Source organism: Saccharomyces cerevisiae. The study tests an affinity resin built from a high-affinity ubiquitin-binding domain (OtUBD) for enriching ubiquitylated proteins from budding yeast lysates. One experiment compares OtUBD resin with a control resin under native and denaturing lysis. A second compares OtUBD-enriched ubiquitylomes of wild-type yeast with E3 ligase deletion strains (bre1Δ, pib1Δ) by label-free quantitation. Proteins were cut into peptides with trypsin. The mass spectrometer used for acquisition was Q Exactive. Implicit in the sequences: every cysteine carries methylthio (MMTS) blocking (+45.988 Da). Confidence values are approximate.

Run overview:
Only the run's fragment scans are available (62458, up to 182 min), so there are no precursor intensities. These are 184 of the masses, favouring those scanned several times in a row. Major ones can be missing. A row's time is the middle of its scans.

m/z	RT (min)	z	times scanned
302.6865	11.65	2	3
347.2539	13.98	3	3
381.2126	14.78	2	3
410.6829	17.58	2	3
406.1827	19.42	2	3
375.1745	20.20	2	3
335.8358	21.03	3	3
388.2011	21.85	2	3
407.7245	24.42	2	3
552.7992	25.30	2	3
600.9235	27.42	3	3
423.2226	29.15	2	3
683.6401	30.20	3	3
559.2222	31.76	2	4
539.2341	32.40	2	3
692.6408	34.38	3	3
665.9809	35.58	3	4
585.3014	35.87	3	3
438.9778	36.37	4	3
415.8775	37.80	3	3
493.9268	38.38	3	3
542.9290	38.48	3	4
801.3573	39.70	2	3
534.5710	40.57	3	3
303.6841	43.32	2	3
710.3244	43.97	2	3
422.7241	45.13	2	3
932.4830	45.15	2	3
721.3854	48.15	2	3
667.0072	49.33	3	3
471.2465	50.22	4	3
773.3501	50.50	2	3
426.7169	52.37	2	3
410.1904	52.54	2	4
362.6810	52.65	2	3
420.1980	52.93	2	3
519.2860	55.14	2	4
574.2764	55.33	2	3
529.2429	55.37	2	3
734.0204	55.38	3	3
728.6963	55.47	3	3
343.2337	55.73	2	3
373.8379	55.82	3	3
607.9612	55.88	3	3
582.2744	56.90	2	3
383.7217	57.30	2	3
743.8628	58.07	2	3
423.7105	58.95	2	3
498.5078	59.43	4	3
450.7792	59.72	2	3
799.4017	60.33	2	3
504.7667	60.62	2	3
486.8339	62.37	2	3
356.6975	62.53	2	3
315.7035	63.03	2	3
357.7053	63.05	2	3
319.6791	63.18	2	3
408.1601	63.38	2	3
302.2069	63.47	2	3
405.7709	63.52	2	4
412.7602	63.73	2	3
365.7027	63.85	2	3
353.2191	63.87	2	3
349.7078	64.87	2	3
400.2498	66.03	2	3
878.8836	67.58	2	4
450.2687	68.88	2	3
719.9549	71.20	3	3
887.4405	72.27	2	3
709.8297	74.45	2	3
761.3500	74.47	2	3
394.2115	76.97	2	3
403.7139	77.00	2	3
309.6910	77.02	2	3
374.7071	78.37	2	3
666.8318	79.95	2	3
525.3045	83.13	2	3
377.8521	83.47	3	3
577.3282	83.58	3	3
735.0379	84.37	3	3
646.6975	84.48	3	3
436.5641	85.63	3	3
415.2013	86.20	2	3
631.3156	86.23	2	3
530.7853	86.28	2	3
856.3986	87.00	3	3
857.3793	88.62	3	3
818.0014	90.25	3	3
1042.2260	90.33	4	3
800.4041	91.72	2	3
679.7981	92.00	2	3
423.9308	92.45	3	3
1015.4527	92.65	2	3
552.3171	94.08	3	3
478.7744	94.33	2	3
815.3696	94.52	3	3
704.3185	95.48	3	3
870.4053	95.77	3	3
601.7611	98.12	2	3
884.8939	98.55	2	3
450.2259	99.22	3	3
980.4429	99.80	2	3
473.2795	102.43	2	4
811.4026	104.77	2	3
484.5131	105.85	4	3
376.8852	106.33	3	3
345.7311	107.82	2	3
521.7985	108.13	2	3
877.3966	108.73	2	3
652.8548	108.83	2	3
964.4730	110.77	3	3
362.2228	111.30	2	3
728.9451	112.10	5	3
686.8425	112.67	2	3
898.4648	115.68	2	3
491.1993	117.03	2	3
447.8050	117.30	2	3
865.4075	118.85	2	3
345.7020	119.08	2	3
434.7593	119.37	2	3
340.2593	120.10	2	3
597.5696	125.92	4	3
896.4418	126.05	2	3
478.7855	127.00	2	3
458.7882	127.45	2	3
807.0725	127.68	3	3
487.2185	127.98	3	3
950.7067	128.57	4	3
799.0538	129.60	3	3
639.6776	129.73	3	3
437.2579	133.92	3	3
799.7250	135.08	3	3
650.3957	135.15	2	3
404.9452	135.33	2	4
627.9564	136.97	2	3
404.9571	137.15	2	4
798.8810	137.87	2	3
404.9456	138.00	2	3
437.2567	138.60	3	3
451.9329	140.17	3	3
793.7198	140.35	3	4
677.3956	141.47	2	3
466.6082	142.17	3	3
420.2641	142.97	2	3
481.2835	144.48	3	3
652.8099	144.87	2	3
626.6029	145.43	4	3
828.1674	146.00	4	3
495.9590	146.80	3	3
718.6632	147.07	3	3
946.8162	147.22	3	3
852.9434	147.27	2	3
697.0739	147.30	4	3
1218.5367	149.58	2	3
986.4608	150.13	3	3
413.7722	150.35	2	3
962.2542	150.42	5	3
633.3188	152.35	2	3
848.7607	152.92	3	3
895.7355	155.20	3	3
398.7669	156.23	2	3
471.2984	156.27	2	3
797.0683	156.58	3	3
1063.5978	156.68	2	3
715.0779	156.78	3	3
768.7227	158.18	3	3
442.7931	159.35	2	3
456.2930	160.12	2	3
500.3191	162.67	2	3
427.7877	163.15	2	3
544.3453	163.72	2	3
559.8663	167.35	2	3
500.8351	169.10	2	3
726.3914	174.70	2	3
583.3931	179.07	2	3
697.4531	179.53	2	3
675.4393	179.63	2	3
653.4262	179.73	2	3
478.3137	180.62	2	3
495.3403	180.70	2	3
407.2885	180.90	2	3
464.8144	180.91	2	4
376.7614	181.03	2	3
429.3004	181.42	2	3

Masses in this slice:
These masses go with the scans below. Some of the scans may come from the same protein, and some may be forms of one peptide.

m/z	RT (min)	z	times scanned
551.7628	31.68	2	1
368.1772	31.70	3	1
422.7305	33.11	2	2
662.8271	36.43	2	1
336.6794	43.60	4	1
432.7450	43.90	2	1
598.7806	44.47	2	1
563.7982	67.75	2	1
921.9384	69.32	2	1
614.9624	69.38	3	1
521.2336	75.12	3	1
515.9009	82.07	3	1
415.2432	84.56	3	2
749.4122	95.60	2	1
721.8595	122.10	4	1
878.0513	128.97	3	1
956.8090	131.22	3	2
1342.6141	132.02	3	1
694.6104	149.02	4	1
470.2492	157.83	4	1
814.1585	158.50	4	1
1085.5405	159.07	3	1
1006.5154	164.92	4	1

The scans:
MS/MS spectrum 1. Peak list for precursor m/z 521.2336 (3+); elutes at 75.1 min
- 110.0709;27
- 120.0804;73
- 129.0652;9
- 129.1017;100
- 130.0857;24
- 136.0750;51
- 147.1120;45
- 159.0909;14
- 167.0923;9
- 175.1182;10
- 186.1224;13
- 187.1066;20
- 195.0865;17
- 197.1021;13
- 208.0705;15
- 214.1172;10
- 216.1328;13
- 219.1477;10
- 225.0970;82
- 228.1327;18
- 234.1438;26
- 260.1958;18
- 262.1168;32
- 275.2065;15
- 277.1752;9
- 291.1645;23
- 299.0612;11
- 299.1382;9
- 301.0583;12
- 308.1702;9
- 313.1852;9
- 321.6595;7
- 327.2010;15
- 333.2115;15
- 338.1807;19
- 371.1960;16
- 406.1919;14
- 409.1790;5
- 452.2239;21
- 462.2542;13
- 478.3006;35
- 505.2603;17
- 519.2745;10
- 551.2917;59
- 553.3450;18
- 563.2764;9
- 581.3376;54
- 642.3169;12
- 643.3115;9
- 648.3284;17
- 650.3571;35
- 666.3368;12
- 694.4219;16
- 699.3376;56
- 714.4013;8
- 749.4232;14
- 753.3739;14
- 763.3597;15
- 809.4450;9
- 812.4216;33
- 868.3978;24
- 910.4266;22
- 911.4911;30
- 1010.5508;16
ID: M(+15.99)SSDSKFDWEVSK 99%
Peaks accounted for:
- immonium F, 120.0804
- y1-H2O, 129.1017
- y1-NH3, 130.0857
- y1, 147.1120
- immonium W, 159.0909
- y2-H2O, 216.1328
- y2, 234.1438
- y3, 333.2115
- y4, 462.2542
- y9++, 563.2764
- y5, 648.3284
- y6, 763.3597
- y7, 910.4266

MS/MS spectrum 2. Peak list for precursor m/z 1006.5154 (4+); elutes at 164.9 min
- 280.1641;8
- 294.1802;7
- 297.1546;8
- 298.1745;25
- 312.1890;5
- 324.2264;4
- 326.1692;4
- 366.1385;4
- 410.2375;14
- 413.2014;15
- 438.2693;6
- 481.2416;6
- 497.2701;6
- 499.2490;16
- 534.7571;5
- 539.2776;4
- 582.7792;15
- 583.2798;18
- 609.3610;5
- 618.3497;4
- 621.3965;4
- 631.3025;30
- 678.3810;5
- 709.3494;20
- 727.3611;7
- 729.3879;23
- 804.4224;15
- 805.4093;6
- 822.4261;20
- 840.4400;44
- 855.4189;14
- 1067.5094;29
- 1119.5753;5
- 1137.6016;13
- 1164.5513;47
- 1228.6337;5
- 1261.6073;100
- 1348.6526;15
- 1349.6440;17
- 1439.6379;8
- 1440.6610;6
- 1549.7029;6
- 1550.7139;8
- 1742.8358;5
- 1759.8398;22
ID: ELTSPQALPLSPITSPILNYQPLSNSPPPDFDFDLAK 90%
Peaks accounted for:
- internal-PLS-H2O, 280.1641
- internal-PIT-H2O, 294.1802
- internal-PQA, 297.1546
- internal-PLS, 298.1745
- internal-PIT, 312.1890
- internal-LPL, 324.2264
- b3-H2O, 326.1692
- internal-PQAL, 410.2375
- b4-H2O, 413.2014
- internal-PILN, 438.2693
- internal-PLSNS, 499.2490
- y10++, 582.7792
- y10++ isotope, 583.2798
- internal-PLSPIT, 609.3610
- y11++, 631.3025
- b7-H2O, 709.3494
- b7, 727.3611
- internal-PILNYQ, 729.3879
- b8-H2O, 822.4261
- b8, 840.4400
- y7, 855.4189
- y9, 1067.5094
- b11, 1137.6016
- y10, 1164.5513
- y11, 1261.6073
- y12, 1348.6526
- y14, 1549.7029
- y14 isotope, 1550.7139
- y16-NH3, 1742.8358
- y16, 1759.8398

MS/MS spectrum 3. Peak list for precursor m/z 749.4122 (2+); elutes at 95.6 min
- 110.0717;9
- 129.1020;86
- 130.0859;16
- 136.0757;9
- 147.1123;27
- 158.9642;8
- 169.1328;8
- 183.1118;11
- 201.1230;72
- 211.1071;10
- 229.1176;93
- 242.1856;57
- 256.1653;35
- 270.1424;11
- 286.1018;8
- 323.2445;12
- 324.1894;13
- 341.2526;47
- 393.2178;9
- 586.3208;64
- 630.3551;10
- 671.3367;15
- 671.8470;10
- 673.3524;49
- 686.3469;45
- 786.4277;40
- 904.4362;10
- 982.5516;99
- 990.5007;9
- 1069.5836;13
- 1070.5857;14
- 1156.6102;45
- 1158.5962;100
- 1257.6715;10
ID: EVLSSPVLSPN(+0.98)VQK 65%; alternatively EVLSSPVLSPNVQ(+0.98)K 30%
Peaks accounted for, taking the likeliest candidate:
- y1-H2O, 129.1020
- y1-NH3, 130.0859
- y1, 147.1123
- a2, 201.1230
- b2-H2O, 211.1071
- b2, 229.1176
- b3-H2O, 324.1894
- y5, 586.3208
- y6, 673.3524
- y7, 786.4277
- y9, 982.5516
- y10, 1069.5836
- y10 isotope, 1070.5857
- y11, 1156.6102

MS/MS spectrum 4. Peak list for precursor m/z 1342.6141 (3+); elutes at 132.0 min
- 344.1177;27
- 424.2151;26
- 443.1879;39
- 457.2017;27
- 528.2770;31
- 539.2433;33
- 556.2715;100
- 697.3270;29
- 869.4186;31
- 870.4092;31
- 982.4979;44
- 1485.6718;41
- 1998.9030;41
ID: INDNVIQSNSNSNNRVDNPEDTVDSSVDITAFYDPR at M+1 15%; alternatively INDNVIQSNSNSNN(+0.98)RVDNPEDTVDSSVDITAFYDPR 10%; alternatively INDNVIQSN(+0.98)SNSNNRVDNPEDTVDSSVDITAFYDPR 10%; alternatively INDNVIQSNSN(+0.98)SNNRVDNPEDTVDSSVDITAFYDPR 10%
Peaks accounted for, taking the likeliest candidate:
- internal-NDN, 344.1177
- internal-NDNV, 443.1879
- b4, 457.2017
- a5, 528.2770
- b5-NH3, 539.2433
- b5, 556.2715
- y5, 697.3270
- y7, 869.4186
- y8, 982.4979
- y13, 1485.6718
- b18, 1998.9030

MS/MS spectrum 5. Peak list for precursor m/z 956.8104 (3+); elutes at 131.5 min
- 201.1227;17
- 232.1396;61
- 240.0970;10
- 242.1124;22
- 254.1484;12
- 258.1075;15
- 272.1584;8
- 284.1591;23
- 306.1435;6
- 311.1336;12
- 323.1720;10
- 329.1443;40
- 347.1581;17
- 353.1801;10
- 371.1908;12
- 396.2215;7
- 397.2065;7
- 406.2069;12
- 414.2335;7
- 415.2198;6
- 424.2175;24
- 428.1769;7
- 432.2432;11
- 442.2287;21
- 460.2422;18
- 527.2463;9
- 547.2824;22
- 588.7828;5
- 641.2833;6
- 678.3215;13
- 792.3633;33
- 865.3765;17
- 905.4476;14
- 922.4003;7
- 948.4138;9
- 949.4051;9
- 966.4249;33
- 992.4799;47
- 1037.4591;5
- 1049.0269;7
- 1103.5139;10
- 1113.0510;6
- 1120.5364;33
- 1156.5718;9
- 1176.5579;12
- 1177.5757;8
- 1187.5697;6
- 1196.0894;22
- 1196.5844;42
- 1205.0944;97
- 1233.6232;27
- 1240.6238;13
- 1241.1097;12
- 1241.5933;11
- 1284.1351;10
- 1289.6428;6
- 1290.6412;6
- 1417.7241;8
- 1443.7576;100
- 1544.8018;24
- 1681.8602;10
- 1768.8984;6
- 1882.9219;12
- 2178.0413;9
ID: LSTSAPSENVNSHTPILQSLNMSLDGR 99%
Peaks accounted for:
- b2, 201.1227
- y2, 232.1396
- b3-H2O, 284.1591
- b4-H2O, 371.1908
- internal-PSEN, 428.1769
- a5, 432.2432
- b5-H2O, 442.2287
- b5, 460.2422
- internal-PSENV, 527.2463
- y5, 547.2824
- internal-PSENVN, 641.2833
- y6, 678.3215
- y7, 792.3633
- y8, 905.4476
- y9, 992.4799
- y10-NH3, 1103.5139
- y20++, 1113.0510
- y10, 1120.5364
- y21++, 1156.5718
- b23-H2O++, 1196.0894
- b23-NH3++, 1196.5844
- b23++, 1205.0944
- y11, 1233.6232
- y24++, 1284.1351
- y13, 1443.7576
- y14, 1544.8018
- y15, 1681.8602
- y16, 1768.8984
- y17, 1882.9219

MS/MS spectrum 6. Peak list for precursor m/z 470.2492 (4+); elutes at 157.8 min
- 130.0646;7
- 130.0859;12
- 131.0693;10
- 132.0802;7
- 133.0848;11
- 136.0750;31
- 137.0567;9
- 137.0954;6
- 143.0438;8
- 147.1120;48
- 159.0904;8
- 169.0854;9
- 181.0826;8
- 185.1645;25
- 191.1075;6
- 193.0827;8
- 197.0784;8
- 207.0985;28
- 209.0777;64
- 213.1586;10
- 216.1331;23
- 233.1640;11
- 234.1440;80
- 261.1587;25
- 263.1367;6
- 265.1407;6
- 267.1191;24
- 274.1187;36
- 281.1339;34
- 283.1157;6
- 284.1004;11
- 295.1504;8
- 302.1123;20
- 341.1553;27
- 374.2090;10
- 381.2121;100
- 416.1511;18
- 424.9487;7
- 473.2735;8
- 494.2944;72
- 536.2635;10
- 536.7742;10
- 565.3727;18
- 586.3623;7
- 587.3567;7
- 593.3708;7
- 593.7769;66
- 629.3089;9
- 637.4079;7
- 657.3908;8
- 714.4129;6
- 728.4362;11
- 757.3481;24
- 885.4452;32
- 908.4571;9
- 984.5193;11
ID: DWKDLLHYDVVIFSK 99%
Peaks accounted for:
- y1-NH3, 130.0859
- immonium Y, 136.0750
- y1, 147.1120
- immonium W, 159.0904
- internal-VI-CO, 185.1645
- y3++, 191.1075
- internal-VI, 213.1586
- y2-H2O, 216.1331
- internal-IF-CO, 233.1640
- y2, 234.1440
- internal-IF, 261.1587
- a2, 274.1187
- b2-H2O, 284.1004
- b2, 302.1123
- y3, 381.2121
- internal-HYD, 416.1511
- y4, 494.2944
- b8++, 536.2635
- b9++, 593.7769
- b7, 908.4571

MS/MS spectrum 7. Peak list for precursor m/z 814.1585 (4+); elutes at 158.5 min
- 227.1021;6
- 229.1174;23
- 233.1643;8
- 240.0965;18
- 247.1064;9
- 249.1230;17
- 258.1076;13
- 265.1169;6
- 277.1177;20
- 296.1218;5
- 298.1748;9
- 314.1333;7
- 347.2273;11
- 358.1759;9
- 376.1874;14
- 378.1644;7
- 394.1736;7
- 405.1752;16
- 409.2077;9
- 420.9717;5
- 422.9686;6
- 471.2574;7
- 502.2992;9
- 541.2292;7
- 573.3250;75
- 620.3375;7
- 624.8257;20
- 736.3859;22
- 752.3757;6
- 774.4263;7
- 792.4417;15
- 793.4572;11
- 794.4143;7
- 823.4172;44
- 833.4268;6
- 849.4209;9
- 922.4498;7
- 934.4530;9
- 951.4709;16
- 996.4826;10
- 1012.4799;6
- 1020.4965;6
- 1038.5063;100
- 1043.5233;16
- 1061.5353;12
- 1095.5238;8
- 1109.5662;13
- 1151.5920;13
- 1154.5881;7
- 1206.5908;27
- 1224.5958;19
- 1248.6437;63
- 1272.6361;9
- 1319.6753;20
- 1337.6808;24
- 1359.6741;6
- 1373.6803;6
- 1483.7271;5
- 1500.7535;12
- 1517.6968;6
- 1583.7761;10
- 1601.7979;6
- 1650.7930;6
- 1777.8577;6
ID: EVFIFRPGDYIYTFEQPISQSYPESIK 99%
Peaks accounted for:
- internal-PE, 227.1021
- b2, 229.1174
- internal-EQ-H2O, 240.0965
- internal-YT-H2O, 247.1064
- internal-TF, 249.1230
- internal-EQ, 258.1076
- internal-YT, 265.1169
- internal-FE, 277.1177
- internal-PES-H2O, 296.1218
- internal-PIS, 298.1748
- internal-PES, 314.1333
- y3, 347.2273
- b3-H2O, 358.1759
- b3, 376.1874
- internal-TFE, 378.1644
- internal-FEQ, 405.1752
- b4-H2O, 471.2574
- internal-YTFE, 541.2292
- y5, 573.3250
- y11++, 624.8257
- y6, 736.3859
- b6-H2O, 774.4263
- b6, 792.4417
- y7, 823.4172
- y23+++, 922.4498
- y8-NH3, 934.4530
- y8, 951.4709
- y9-H2O, 1020.4965
- y9, 1038.5063
- b9-H2O, 1043.5233
- b9, 1061.5353
- y10, 1151.5920
- b10-H2O, 1206.5908
- b10, 1224.5958
- y11, 1248.6437
- b11-H2O, 1319.6753
- b11, 1337.6808
- y12-NH3, 1359.6741
- b12-NH3, 1483.7271
- b12, 1500.7535
- b13-H2O, 1583.7761
- b13, 1601.7979

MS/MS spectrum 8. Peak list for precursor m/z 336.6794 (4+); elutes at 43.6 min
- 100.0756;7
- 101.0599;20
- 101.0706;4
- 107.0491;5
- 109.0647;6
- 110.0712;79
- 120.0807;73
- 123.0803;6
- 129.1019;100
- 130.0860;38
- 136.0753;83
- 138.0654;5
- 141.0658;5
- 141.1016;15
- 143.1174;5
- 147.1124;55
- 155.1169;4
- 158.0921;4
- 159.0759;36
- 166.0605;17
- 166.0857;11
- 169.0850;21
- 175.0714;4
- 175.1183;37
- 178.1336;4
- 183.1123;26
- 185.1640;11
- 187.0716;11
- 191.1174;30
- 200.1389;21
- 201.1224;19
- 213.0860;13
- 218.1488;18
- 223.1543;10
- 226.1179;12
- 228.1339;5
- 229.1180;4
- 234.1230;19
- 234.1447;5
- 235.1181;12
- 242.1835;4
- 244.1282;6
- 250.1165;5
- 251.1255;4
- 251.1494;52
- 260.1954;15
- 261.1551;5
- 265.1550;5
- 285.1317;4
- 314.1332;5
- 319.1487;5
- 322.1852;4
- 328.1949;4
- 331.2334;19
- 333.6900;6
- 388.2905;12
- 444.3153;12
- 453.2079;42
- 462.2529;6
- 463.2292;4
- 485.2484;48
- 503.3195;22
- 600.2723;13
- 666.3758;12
ID: LHPDTNYDKIK 99%
Peaks accounted for:
- immonium H, 110.0712
- y1-H2O, 129.1019
- y1-NH3, 130.0860
- immonium Y, 136.0753
- y1, 147.1124
- a2, 223.1543
- y2-H2O, 242.1835
- b2, 251.1494
- y2, 260.1954
- internal-PDT, 314.1332
- y5++, 333.6900
- y3, 388.2905
- b4, 463.2292
- y4, 503.3195
- y5, 666.3758

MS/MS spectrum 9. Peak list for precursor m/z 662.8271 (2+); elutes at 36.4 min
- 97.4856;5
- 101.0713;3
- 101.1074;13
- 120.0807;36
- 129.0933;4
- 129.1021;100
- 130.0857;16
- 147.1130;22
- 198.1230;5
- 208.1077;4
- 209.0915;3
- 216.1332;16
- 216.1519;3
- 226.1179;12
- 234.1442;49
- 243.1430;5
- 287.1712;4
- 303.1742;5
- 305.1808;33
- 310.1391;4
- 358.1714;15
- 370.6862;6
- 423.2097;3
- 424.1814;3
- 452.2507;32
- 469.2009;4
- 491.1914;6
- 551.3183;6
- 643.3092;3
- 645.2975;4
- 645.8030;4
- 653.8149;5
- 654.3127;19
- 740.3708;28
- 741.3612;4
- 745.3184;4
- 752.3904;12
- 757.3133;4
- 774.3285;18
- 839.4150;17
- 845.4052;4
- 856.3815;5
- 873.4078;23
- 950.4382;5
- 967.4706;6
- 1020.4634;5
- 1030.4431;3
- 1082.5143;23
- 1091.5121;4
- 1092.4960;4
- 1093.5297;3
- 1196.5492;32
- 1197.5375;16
ID: KNDQSSNVFASK 99%
Peaks accounted for:
- immonium Q, 101.0713
- a1, 101.1074
- immonium F, 120.0807
- y1-H2O, 129.1021
- y1-NH3, 130.0857
- y1, 147.1130
- y2-H2O, 216.1332
- b2-NH3, 226.1179
- y2, 234.1442
- b2, 243.1430
- y3-H2O, 287.1712
- y3, 305.1808
- b3, 358.1714
- y4, 452.2507
- b4-NH3, 469.2009
- y5, 551.3183
- precursor-H2O++, 653.8149
- precursor-NH3++, 654.3127
- y7, 752.3904
- b7-NH3, 757.3133
- b7, 774.3285
- y8, 839.4150
- a8, 845.4052
- b8-NH3, 856.3815
- b8, 873.4078
- y9, 967.4706
- b9, 1020.4634
- y10, 1082.5143
- b10, 1091.5121
- y11, 1196.5492

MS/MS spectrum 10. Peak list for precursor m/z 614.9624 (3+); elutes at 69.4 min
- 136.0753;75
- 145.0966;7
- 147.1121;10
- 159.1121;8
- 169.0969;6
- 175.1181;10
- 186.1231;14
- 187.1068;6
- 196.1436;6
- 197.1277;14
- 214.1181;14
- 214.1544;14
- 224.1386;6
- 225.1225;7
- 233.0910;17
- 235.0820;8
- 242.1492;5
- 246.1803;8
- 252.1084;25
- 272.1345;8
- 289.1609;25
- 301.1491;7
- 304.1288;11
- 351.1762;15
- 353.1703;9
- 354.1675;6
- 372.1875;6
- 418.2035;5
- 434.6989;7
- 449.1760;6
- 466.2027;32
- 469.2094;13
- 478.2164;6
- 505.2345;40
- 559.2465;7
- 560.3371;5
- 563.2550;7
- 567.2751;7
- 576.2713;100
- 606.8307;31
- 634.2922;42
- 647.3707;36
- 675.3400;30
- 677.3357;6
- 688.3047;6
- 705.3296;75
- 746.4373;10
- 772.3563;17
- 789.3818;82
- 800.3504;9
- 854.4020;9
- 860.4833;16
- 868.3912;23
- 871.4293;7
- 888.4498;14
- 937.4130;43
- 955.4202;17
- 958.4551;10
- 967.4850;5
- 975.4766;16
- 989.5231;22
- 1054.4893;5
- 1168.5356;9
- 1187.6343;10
ID: NHVDPAAYSVNVASENR 99%
Peaks accounted for:
- immonium Y, 136.0753
- internal-SV-CO, 159.1121
- internal-PA, 169.0969
- y1, 175.1181
- internal-VN-CO, 186.1231
- internal-SV, 187.1068
- internal-VN, 214.1181
- b2-NH3, 235.0820
- b2, 252.1084
- y2-NH3, 272.1345
- y2, 289.1609
- internal-SVN, 301.1491
- b3, 351.1762
- b7++, 353.1703
- internal-NVAS, 372.1875
- y3, 418.2035
- b8++, 434.6989
- b4-NH3, 449.1760
- b4, 466.2027
- b9-H2O++, 469.2094
- b9++, 478.2164
- y4, 505.2345
- y5-NH3, 559.2465
- b5, 563.2550
- y5, 576.2713
- b6, 634.2922
- y6, 675.3400
- a7, 677.3357
- b7-NH3, 688.3047
- b7, 705.3296
- y7-NH3, 772.3563
- y7, 789.3818
- b8, 868.3912
- y8-NH3, 871.4293
- y8, 888.4498
- b9-H2O, 937.4130
- b9, 955.4202
- y9-NH3, 958.4551
- y9, 975.4766
- b10, 1054.4893
- b11, 1168.5356

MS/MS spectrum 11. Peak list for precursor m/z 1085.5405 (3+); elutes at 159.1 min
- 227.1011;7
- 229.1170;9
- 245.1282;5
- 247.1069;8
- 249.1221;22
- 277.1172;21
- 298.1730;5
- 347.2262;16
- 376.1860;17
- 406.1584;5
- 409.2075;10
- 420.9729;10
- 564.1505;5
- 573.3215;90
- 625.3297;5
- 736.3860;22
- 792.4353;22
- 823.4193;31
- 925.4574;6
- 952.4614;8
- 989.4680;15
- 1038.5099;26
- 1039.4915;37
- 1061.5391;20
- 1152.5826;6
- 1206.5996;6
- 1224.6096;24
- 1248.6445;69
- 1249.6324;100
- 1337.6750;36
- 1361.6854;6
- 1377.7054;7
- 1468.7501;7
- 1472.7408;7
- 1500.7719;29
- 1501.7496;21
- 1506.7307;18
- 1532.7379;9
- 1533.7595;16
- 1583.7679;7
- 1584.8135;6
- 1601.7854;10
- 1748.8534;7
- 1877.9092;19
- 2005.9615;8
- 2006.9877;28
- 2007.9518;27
Relative to scan 7, the neutral mass is about 0.99 Da heavier. The peaks in common include scan 7's b10, b11, b12, b13, y3, y5, y6 and y7. Moved by the same mass, divided by the ion's charge: that scan's y8 to 952.4614, y9 to 1039.4915, y10 to 1152.5826, y11 to 1249.6324, y11++ to 625.3297.
ID: EVFIFRPGDYIYTFEQPISQ(+0.98)SYPESIK 98%
Peaks accounted for:
- internal-PE, 227.1011
- b2, 229.1170
- internal-TF, 249.1221
- internal-FE, 277.1172
- internal-PIS, 298.1730
- y3, 347.2262
- b3, 376.1860
- y5, 573.3215
- y11++, 625.3297
- y6, 736.3860
- b6, 792.4353
- y7, 823.4193
- y8, 952.4614
- y9, 1039.4915
- b9, 1061.5391
- y10, 1152.5826
- b10-H2O, 1206.5996
- b10, 1224.6096
- y11, 1249.6324
- b11, 1337.6750
- y12, 1377.7054
- b12, 1500.7719
- y13, 1506.7307
- b13-H2O, 1583.7679
- b13, 1601.7854
- b14, 1748.8534
- b15, 1877.9092
- b16, 2005.9615

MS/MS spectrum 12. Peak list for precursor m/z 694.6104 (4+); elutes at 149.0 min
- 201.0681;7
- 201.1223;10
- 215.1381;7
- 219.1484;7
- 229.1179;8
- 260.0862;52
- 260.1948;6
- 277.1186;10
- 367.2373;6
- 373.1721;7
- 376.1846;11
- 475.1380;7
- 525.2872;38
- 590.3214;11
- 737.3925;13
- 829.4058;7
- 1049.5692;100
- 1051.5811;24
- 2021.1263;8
ID: SGDLVNKDFQFEVFVPSKFTNSIR at M+1 90%
Peaks accounted for:
- internal-SI, 201.1223
- internal-DL, 229.1179
- b3, 260.0862
- internal-FE, 277.1186
- b4, 373.1721
- internal-FEV, 376.1846
- y9++, 525.2872
- y5, 590.3214
- y6, 737.3925
- b8, 829.4058
- y9, 1049.5692

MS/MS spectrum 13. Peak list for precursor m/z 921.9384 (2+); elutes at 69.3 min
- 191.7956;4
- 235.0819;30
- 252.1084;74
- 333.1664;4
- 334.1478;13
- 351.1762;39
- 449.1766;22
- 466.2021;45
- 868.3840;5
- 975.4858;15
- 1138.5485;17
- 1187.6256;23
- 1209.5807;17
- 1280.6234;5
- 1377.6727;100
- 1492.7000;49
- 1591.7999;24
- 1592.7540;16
The same neutral mass as scan 10, at another charge and at about the same time. Shared peaks include that scan's b2, b3, b4, b8 and y9.
ID: NHVDPAAYSVNVASENR 90%
Peaks accounted for:
- b2-NH3, 235.0819
- b2, 252.1084
- b3-H2O, 333.1664
- b3-NH3, 334.1478
- b3, 351.1762
- b4-NH3, 449.1766
- b4, 466.2021
- b8, 868.3840
- y9, 975.4858
- y10, 1138.5485
- y11, 1209.5807
- y12, 1280.6234
- y13, 1377.6727
- y14, 1492.7000

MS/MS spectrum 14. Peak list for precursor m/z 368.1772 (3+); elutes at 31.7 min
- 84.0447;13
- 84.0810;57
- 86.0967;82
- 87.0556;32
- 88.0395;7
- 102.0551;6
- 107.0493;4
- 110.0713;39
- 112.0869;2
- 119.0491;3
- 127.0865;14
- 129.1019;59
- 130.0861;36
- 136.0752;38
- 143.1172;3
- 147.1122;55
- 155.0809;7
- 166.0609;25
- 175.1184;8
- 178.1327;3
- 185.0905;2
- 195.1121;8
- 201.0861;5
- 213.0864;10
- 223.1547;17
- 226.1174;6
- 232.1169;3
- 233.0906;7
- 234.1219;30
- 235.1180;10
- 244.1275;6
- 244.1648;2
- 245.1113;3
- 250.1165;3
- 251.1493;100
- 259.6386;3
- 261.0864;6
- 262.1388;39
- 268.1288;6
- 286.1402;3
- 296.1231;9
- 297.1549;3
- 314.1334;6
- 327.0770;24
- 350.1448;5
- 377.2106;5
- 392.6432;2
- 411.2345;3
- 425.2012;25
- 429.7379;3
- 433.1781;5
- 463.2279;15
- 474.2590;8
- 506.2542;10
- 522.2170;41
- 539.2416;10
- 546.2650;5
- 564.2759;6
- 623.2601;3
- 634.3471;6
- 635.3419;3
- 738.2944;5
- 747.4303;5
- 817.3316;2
Against scan 8, this peptide measures about 241.18 Da lighter. Recurring here: scan 8's b2, b4 and y1. Shifted by that mass: scan 8's y4 to 262.1388 (y2 here), y5 to 425.2012 (y3 here).
ID: LHPDTNYDK 99%
Peaks accounted for:
- immonium K-NH3, 84.0810
- immonium L/I, 86.0967
- immonium N, 87.0556
- immonium D, 88.0395
- immonium H, 110.0713
- y1-H2O, 129.1019
- y1-NH3, 130.0861
- immonium Y, 136.0752
- y1, 147.1122
- internal-PD-CO, 185.0905
- internal-PD, 213.0864
- a2, 223.1547
- b4++, 232.1169
- internal-HP, 235.1180
- y2-H2O, 244.1275
- y2-NH3, 245.1113
- b2, 251.1493
- y2, 262.1388
- internal-PDT-H2O, 296.1231
- internal-PDT, 314.1334
- internal-HPD, 350.1448
- y3, 425.2012
- b4, 463.2279
- y4-NH3, 522.2170
- y4, 539.2416
- b5-H2O, 546.2650
- b5, 564.2759
- y5-NH3, 623.2601
- y6-NH3, 738.2944

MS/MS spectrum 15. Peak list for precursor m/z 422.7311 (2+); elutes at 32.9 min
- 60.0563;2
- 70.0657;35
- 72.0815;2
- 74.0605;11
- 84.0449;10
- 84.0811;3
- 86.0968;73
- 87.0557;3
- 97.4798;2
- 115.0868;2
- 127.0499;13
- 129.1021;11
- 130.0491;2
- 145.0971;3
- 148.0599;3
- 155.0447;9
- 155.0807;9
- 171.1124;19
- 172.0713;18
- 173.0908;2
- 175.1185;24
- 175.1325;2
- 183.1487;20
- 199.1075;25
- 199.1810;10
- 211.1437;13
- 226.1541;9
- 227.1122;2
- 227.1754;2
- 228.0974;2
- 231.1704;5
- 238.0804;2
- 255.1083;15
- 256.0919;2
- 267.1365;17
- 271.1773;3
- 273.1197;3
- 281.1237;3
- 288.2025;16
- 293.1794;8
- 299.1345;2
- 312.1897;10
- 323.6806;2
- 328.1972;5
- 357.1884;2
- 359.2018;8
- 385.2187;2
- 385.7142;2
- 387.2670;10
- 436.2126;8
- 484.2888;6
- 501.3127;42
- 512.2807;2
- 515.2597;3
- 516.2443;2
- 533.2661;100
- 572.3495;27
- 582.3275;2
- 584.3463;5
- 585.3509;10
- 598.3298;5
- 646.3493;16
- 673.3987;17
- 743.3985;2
ID: TPLPSSSR 99%
Peaks accounted for:
- immonium P, 70.0657
- a1, 74.0605
- immonium L/I, 86.0968
- a2, 171.1124
- y1, 175.1185
- internal-PL-CO, 183.1487
- b2, 199.1075
- internal-PL, 211.1437
- y5++, 267.1365
- b3, 312.1897
- y6++, 323.6806
- y4, 436.2126
- y5-H2O, 515.2597
- y5-NH3, 516.2443
- y5, 533.2661
- y6, 646.3493
- y7, 743.3985

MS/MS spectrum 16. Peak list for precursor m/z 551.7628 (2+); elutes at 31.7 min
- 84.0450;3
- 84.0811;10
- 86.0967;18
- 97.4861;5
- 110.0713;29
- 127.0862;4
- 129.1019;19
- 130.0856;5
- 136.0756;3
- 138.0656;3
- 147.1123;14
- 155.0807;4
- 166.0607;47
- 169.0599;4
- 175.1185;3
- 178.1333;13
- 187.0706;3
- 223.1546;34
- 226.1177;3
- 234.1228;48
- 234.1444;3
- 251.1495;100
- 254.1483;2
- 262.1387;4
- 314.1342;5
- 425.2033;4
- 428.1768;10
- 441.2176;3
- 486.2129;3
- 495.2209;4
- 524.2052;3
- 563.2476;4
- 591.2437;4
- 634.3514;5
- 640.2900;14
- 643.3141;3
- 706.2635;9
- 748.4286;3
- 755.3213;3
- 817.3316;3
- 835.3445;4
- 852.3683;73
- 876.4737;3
Same neutral mass as scan 14, at another charge and at about the same time. Recurring here: that scan's b2, y1, y2 and y3.
ID: LHPDTNYDK 99%
Peaks accounted for:
- immonium K-NH3, 84.0811
- immonium L/I, 86.0967
- immonium H, 110.0713
- y1-H2O, 129.1019
- y1-NH3, 130.0856
- immonium Y, 136.0756
- y1, 147.1123
- a2, 223.1546
- b2, 251.1495
- y2, 262.1387
- internal-PDT, 314.1342
- y3, 425.2033
- internal-PDTN, 428.1768
- y8-H2O++, 486.2129
- y8++, 495.2209
- y5, 640.2900
- internal-PDTNYD, 706.2635
- y6, 755.3213
- y7-NH3, 835.3445
- y7, 852.3683

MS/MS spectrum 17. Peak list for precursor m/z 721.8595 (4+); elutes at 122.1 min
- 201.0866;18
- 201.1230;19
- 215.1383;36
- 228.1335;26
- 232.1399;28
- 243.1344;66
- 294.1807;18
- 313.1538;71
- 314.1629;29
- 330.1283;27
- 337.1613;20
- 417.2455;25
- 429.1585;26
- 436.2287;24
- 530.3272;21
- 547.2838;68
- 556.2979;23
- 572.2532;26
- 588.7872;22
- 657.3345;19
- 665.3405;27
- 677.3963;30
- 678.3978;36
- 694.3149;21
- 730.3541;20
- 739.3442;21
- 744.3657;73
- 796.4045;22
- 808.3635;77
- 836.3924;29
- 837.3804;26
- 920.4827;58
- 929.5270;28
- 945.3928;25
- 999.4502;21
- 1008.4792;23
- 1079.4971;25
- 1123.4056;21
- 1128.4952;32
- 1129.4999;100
Relative to scan 5, the neutral mass is about 16.00 Da heavier. The peaks in common include that scan's b2, y2 and y5. Moved by the same mass: that scan's y6 to 694.3149, y7 to 808.3635, y9 to 1008.4792.
ID: LSTSAPSENVNSHTPILQSLNM(+15.99)SLDGR 60%
Peaks accounted for:
- b2, 201.1230
- y2, 232.1399
- y5, 547.2838
- y6, 694.3149
- y7-CH4SO, 744.3657
- y7, 808.3635
- y9, 1008.4792

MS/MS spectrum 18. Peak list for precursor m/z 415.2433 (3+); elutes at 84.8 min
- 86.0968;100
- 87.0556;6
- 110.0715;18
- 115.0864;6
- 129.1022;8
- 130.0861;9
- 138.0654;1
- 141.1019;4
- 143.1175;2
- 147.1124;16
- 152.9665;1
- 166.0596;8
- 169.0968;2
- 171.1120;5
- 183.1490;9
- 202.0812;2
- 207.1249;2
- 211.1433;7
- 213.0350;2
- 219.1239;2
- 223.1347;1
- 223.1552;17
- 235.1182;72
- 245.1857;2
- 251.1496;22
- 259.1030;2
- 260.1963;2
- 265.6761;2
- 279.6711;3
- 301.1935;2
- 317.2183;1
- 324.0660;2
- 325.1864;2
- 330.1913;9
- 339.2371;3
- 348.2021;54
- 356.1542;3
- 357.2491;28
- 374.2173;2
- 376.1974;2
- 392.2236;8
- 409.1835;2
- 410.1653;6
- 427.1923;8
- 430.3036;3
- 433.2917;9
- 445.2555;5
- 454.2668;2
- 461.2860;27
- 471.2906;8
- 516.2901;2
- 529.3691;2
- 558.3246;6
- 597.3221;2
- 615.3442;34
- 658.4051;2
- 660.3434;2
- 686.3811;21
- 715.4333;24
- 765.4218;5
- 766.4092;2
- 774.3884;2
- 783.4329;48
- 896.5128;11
ID: LPHIPAGSNPLK 99%
Peaks accounted for:
- immonium L/I, 86.0968
- immonium N, 87.0556
- immonium H, 110.0715
- y1-H2O, 129.1022
- y1-NH3, 130.0861
- internal-PA-CO, 141.1019
- y1, 147.1124
- internal-PA, 169.0968
- a2, 183.1490
- internal-SN, 202.0812
- internal-PH-CO, 207.1249
- b2, 211.1433
- internal-HI-CO, 223.1552
- internal-PH, 235.1182
- internal-HI, 251.1496
- internal-GSN, 259.1030
- y2, 260.1963
- b5++, 279.6711
- internal-NPL, 325.1864
- b3-H2O, 330.1913
- y3-H2O, 339.2371
- b3, 348.2021
- internal-GSNP, 356.1542
- y3, 357.2491
- y8++, 392.2236
- internal-PAGSN, 427.1923
- a4, 433.2917
- internal-PHIP, 445.2555
- y4-NH3, 454.2668
- b4, 461.2860
- y4, 471.2906
- internal-PHIPA, 516.2901
- y5, 558.3246
- y6, 615.3442
- y7, 686.3811
- y8-H2O, 765.4218
- y8-NH3, 766.4092
- y8, 783.4329
- y9, 896.5128

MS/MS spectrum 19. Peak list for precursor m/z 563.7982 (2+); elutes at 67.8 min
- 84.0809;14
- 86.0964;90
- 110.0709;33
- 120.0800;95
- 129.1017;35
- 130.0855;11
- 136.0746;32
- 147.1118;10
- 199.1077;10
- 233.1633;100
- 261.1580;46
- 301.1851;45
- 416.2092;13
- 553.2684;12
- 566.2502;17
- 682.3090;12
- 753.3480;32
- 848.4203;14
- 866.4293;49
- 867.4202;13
ID: FLLAEHN(+0.98)GPK 99%
Peaks accounted for:
- immonium K-NH3, 84.0809
- immonium L/I, 86.0964
- immonium H, 110.0709
- immonium F, 120.0800
- y1-H2O, 129.1017
- y1-NH3, 130.0855
- y1, 147.1118
- a2, 233.1633
- b2, 261.1580
- y3, 301.1851
- y4, 416.2092
- y5, 553.2684
- y6, 682.3090
- y7, 753.3480
- y8-H2O, 848.4203
- y8, 866.4293

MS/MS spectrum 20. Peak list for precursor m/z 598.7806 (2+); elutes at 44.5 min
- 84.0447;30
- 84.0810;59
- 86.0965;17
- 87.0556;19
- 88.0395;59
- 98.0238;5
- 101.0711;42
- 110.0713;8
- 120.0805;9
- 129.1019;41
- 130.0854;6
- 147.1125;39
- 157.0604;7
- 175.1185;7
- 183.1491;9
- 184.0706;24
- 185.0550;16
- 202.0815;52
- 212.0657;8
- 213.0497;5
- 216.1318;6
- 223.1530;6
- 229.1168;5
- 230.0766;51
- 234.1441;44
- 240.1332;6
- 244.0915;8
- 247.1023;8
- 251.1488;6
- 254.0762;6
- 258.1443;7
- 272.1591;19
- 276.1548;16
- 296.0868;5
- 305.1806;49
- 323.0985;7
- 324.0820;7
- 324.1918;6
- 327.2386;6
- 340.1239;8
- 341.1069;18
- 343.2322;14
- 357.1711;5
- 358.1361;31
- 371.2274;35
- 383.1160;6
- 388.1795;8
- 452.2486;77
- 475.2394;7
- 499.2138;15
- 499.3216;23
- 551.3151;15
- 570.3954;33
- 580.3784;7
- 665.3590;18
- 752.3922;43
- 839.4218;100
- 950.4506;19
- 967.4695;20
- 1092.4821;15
Against scan 9, the neutral mass is about 128.09 Da lighter. Shared peaks include scan 9's y1, y2, y3, y4, y5, y7 and y8. Moved by the same mass: that scan's b3 to 230.0766 (b2 here).
ID: NDQSSNVFASK 99%
Peaks accounted for:
- immonium Q-NH3, 84.0447
- immonium K-NH3, 84.0810
- a1, 87.0556
- immonium D, 88.0395
- immonium Q, 101.0711
- immonium F, 120.0805
- y1-H2O, 129.1019
- y1-NH3, 130.0854
- y1, 147.1125
- a2, 202.0815
- b2-H2O, 212.0657
- b2-NH3, 213.0497
- y2-H2O, 216.1318
- b2, 230.0766
- y2, 234.1441
- internal-DQ, 244.0915
- y3, 305.1806
- b3-H2O, 340.1239
- b3-NH3, 341.1069
- b3, 358.1361
- internal-SSNV, 388.1795
- y4, 452.2486
- y9-H2O++, 475.2394
- y5, 551.3151
- y6, 665.3590
- y7, 752.3922
- y8, 839.4218
- y9-NH3, 950.4506

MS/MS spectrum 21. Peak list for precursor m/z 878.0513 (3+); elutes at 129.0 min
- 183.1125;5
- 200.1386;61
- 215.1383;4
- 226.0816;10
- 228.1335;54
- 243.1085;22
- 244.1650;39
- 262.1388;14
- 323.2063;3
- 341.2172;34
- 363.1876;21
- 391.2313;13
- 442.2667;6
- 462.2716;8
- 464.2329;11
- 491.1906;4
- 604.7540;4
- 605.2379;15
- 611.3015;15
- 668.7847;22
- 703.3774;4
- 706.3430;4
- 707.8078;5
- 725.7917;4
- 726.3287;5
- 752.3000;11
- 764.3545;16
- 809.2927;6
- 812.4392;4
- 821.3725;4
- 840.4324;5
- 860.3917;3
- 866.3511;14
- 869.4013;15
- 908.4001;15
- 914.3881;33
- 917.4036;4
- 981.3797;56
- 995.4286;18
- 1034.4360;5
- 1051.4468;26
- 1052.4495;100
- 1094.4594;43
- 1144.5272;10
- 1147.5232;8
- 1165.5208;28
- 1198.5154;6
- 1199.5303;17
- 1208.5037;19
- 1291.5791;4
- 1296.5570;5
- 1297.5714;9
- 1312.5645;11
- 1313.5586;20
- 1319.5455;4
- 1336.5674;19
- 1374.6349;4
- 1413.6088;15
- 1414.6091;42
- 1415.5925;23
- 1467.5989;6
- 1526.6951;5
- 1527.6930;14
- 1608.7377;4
ID: (-17.03)-QNNQHFNDINQMLGSSDEDAFPK 99%
Peaks accounted for:
- internal-IN-CO, 200.1386
- b2, 226.0816
- internal-IN, 228.1335
- internal-NQ, 243.1085
- y2, 244.1650
- y3, 391.2313
- y4, 462.2716
- b8++, 491.1906
- b10++, 604.7540
- b5, 605.2379
- b11++, 668.7847
- y6, 706.3430
- b12-NH3++, 725.7917
- b6, 752.3000
- y7, 821.3725
- b7, 866.3511
- y8, 908.4001
- b8, 981.3797
- y9, 995.4286
- y10-H2O, 1034.4360
- y10, 1052.4495
- b9, 1094.4594
- y11-H2O, 1147.5232
- y11, 1165.5208
- b10, 1208.5037
- y12, 1296.5570
- b11-NH3, 1319.5455
- b11, 1336.5674
- b12, 1467.5989

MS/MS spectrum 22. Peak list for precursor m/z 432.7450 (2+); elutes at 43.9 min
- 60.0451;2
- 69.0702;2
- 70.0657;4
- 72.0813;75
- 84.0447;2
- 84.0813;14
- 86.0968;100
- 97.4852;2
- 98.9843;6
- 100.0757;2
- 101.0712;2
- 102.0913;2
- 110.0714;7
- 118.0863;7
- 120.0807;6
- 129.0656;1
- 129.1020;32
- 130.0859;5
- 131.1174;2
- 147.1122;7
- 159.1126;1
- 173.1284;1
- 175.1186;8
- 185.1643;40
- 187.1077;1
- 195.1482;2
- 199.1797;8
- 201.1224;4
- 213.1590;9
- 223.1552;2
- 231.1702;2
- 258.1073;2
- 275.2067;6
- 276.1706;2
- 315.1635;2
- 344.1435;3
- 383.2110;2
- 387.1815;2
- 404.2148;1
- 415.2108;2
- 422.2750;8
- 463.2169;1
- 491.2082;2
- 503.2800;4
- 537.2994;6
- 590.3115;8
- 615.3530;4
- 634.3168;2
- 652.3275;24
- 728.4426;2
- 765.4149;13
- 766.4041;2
ID: VLDDFKK 99%
Peaks accounted for:
- immonium V, 72.0813
- immonium K-NH3, 84.0813
- immonium L/I, 86.0968
- immonium F, 120.0807
- y1-H2O, 129.1020
- y1-NH3, 130.0859
- y1, 147.1122
- a2, 185.1643
- b2-H2O, 195.1482
- b2, 213.1590
- y2, 275.2067
- internal-FK, 276.1706
- internal-LDD, 344.1435
- y6++, 383.2110
- y3, 422.2750
- internal-LDDF, 491.2082
- y4, 537.2994
- y5-H2O, 634.3168
- y5, 652.3275
- y6, 765.4149

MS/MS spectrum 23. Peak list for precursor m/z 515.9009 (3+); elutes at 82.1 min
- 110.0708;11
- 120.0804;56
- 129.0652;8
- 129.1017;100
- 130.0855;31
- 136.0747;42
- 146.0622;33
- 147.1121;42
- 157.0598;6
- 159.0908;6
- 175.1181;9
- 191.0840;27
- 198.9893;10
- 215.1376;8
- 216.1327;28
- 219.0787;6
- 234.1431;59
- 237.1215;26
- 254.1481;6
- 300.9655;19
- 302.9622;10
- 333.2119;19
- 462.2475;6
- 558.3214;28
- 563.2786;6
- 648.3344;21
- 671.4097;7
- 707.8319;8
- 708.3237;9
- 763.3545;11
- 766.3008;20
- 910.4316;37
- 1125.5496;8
Relative to scan 1, the neutral mass is about 16.00 Da lighter. Shared peaks include that scan's y1, y2, y3, y4, y5, y6, y7 and y9++.
ID: MSSDSKFDWEVSK 99%
Peaks accounted for:
- immonium F, 120.0804
- y1-H2O, 129.1017
- y1-NH3, 130.0855
- y1, 147.1121
- immonium W, 159.0908
- a2, 191.0840
- y2-H2O, 216.1327
- b2, 219.0787
- y2, 234.1431
- y3, 333.2119
- y4, 462.2475
- y9++, 563.2786
- y5, 648.3344
- y12++, 707.8319
- y6, 763.3545
- b7-NH3, 766.3008
- y7, 910.4316
- y9, 1125.5496

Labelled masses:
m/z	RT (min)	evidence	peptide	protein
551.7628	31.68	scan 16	LHPDTNYDK	ALY1
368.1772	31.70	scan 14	LHPDTNYDK	ALY1
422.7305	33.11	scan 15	TPLPSSSR	ALY1 (or a close relative)
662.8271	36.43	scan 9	KNDQSSNVFASK	ALY1
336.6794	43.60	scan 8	LHPDTNYDKIK	ALY1
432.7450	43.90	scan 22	VLDDFKK	ALY1
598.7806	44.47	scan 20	NDQSSNVFASK	ALY1
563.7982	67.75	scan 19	FLLAEHN(+0.98)GPK	ALY1
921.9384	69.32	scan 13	NHVDPAAYSVNVASENR	ALY1
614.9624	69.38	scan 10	NHVDPAAYSVNVASENR	ALY1
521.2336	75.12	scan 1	M(+15.99)SSDSKFDWEVSK	ALY1
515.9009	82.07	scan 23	MSSDSKFDWEVSK	ALY1
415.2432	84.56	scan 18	LPHIPAGSNPLK	ALY1
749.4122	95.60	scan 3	EVLSSPVLSPN(+0.98)VQK (site uncertain)	ALY1
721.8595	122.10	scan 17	LSTSAPSENVNSHTPILQSLNM(+15.99)SLDGR (uncertain)	ALY1, if the peptide is right
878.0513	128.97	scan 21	(-17.03)-QNNQHFNDINQMLGSSDEDAFPK	ALY1
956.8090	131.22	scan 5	LSTSAPSENVNSHTPILQSLNMSLDGR	ALY1
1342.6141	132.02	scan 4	INDNVIQSNSNSNNRVDNPEDTVDSSVDITAFYDPR at M+1 (only a guess)	ALY1, if the peptide is right
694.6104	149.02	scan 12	SGDLVNKDFQFEVFVPSKFTNSIR at M+1	ALY1
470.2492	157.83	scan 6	DWKDLLHYDVVIFSK	ALY1
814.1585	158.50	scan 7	EVFIFRPGDYIYTFEQPISQSYPESIK	ALY1
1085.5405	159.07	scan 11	EVFIFRPGDYIYTFEQPISQ(+0.98)SYPESIK	ALY1
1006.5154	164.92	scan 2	ELTSPQALPLSPITSPILNYQPLSNSPPPDFDFDLAK	ALY1

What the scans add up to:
- Scans 1, 2, 3, 5, 6, 7, 8, 9, 10, 11, 12, 13, 14, 15, 16, 18, 19, 20, 21, 22 and 23: 17 peptides of Arrestin-related trafficking adapter 6 (ALY1, P36117). These scans cover residues 210-217, 268-294, 346-360, 415-436, 449-483, 565-578, 608-619, 634-670, 754-780, 799-821 and 872-908 of its 915 residues. 1 of the peptides could also come from a close relative. Scans 4 and 17 may belong here too.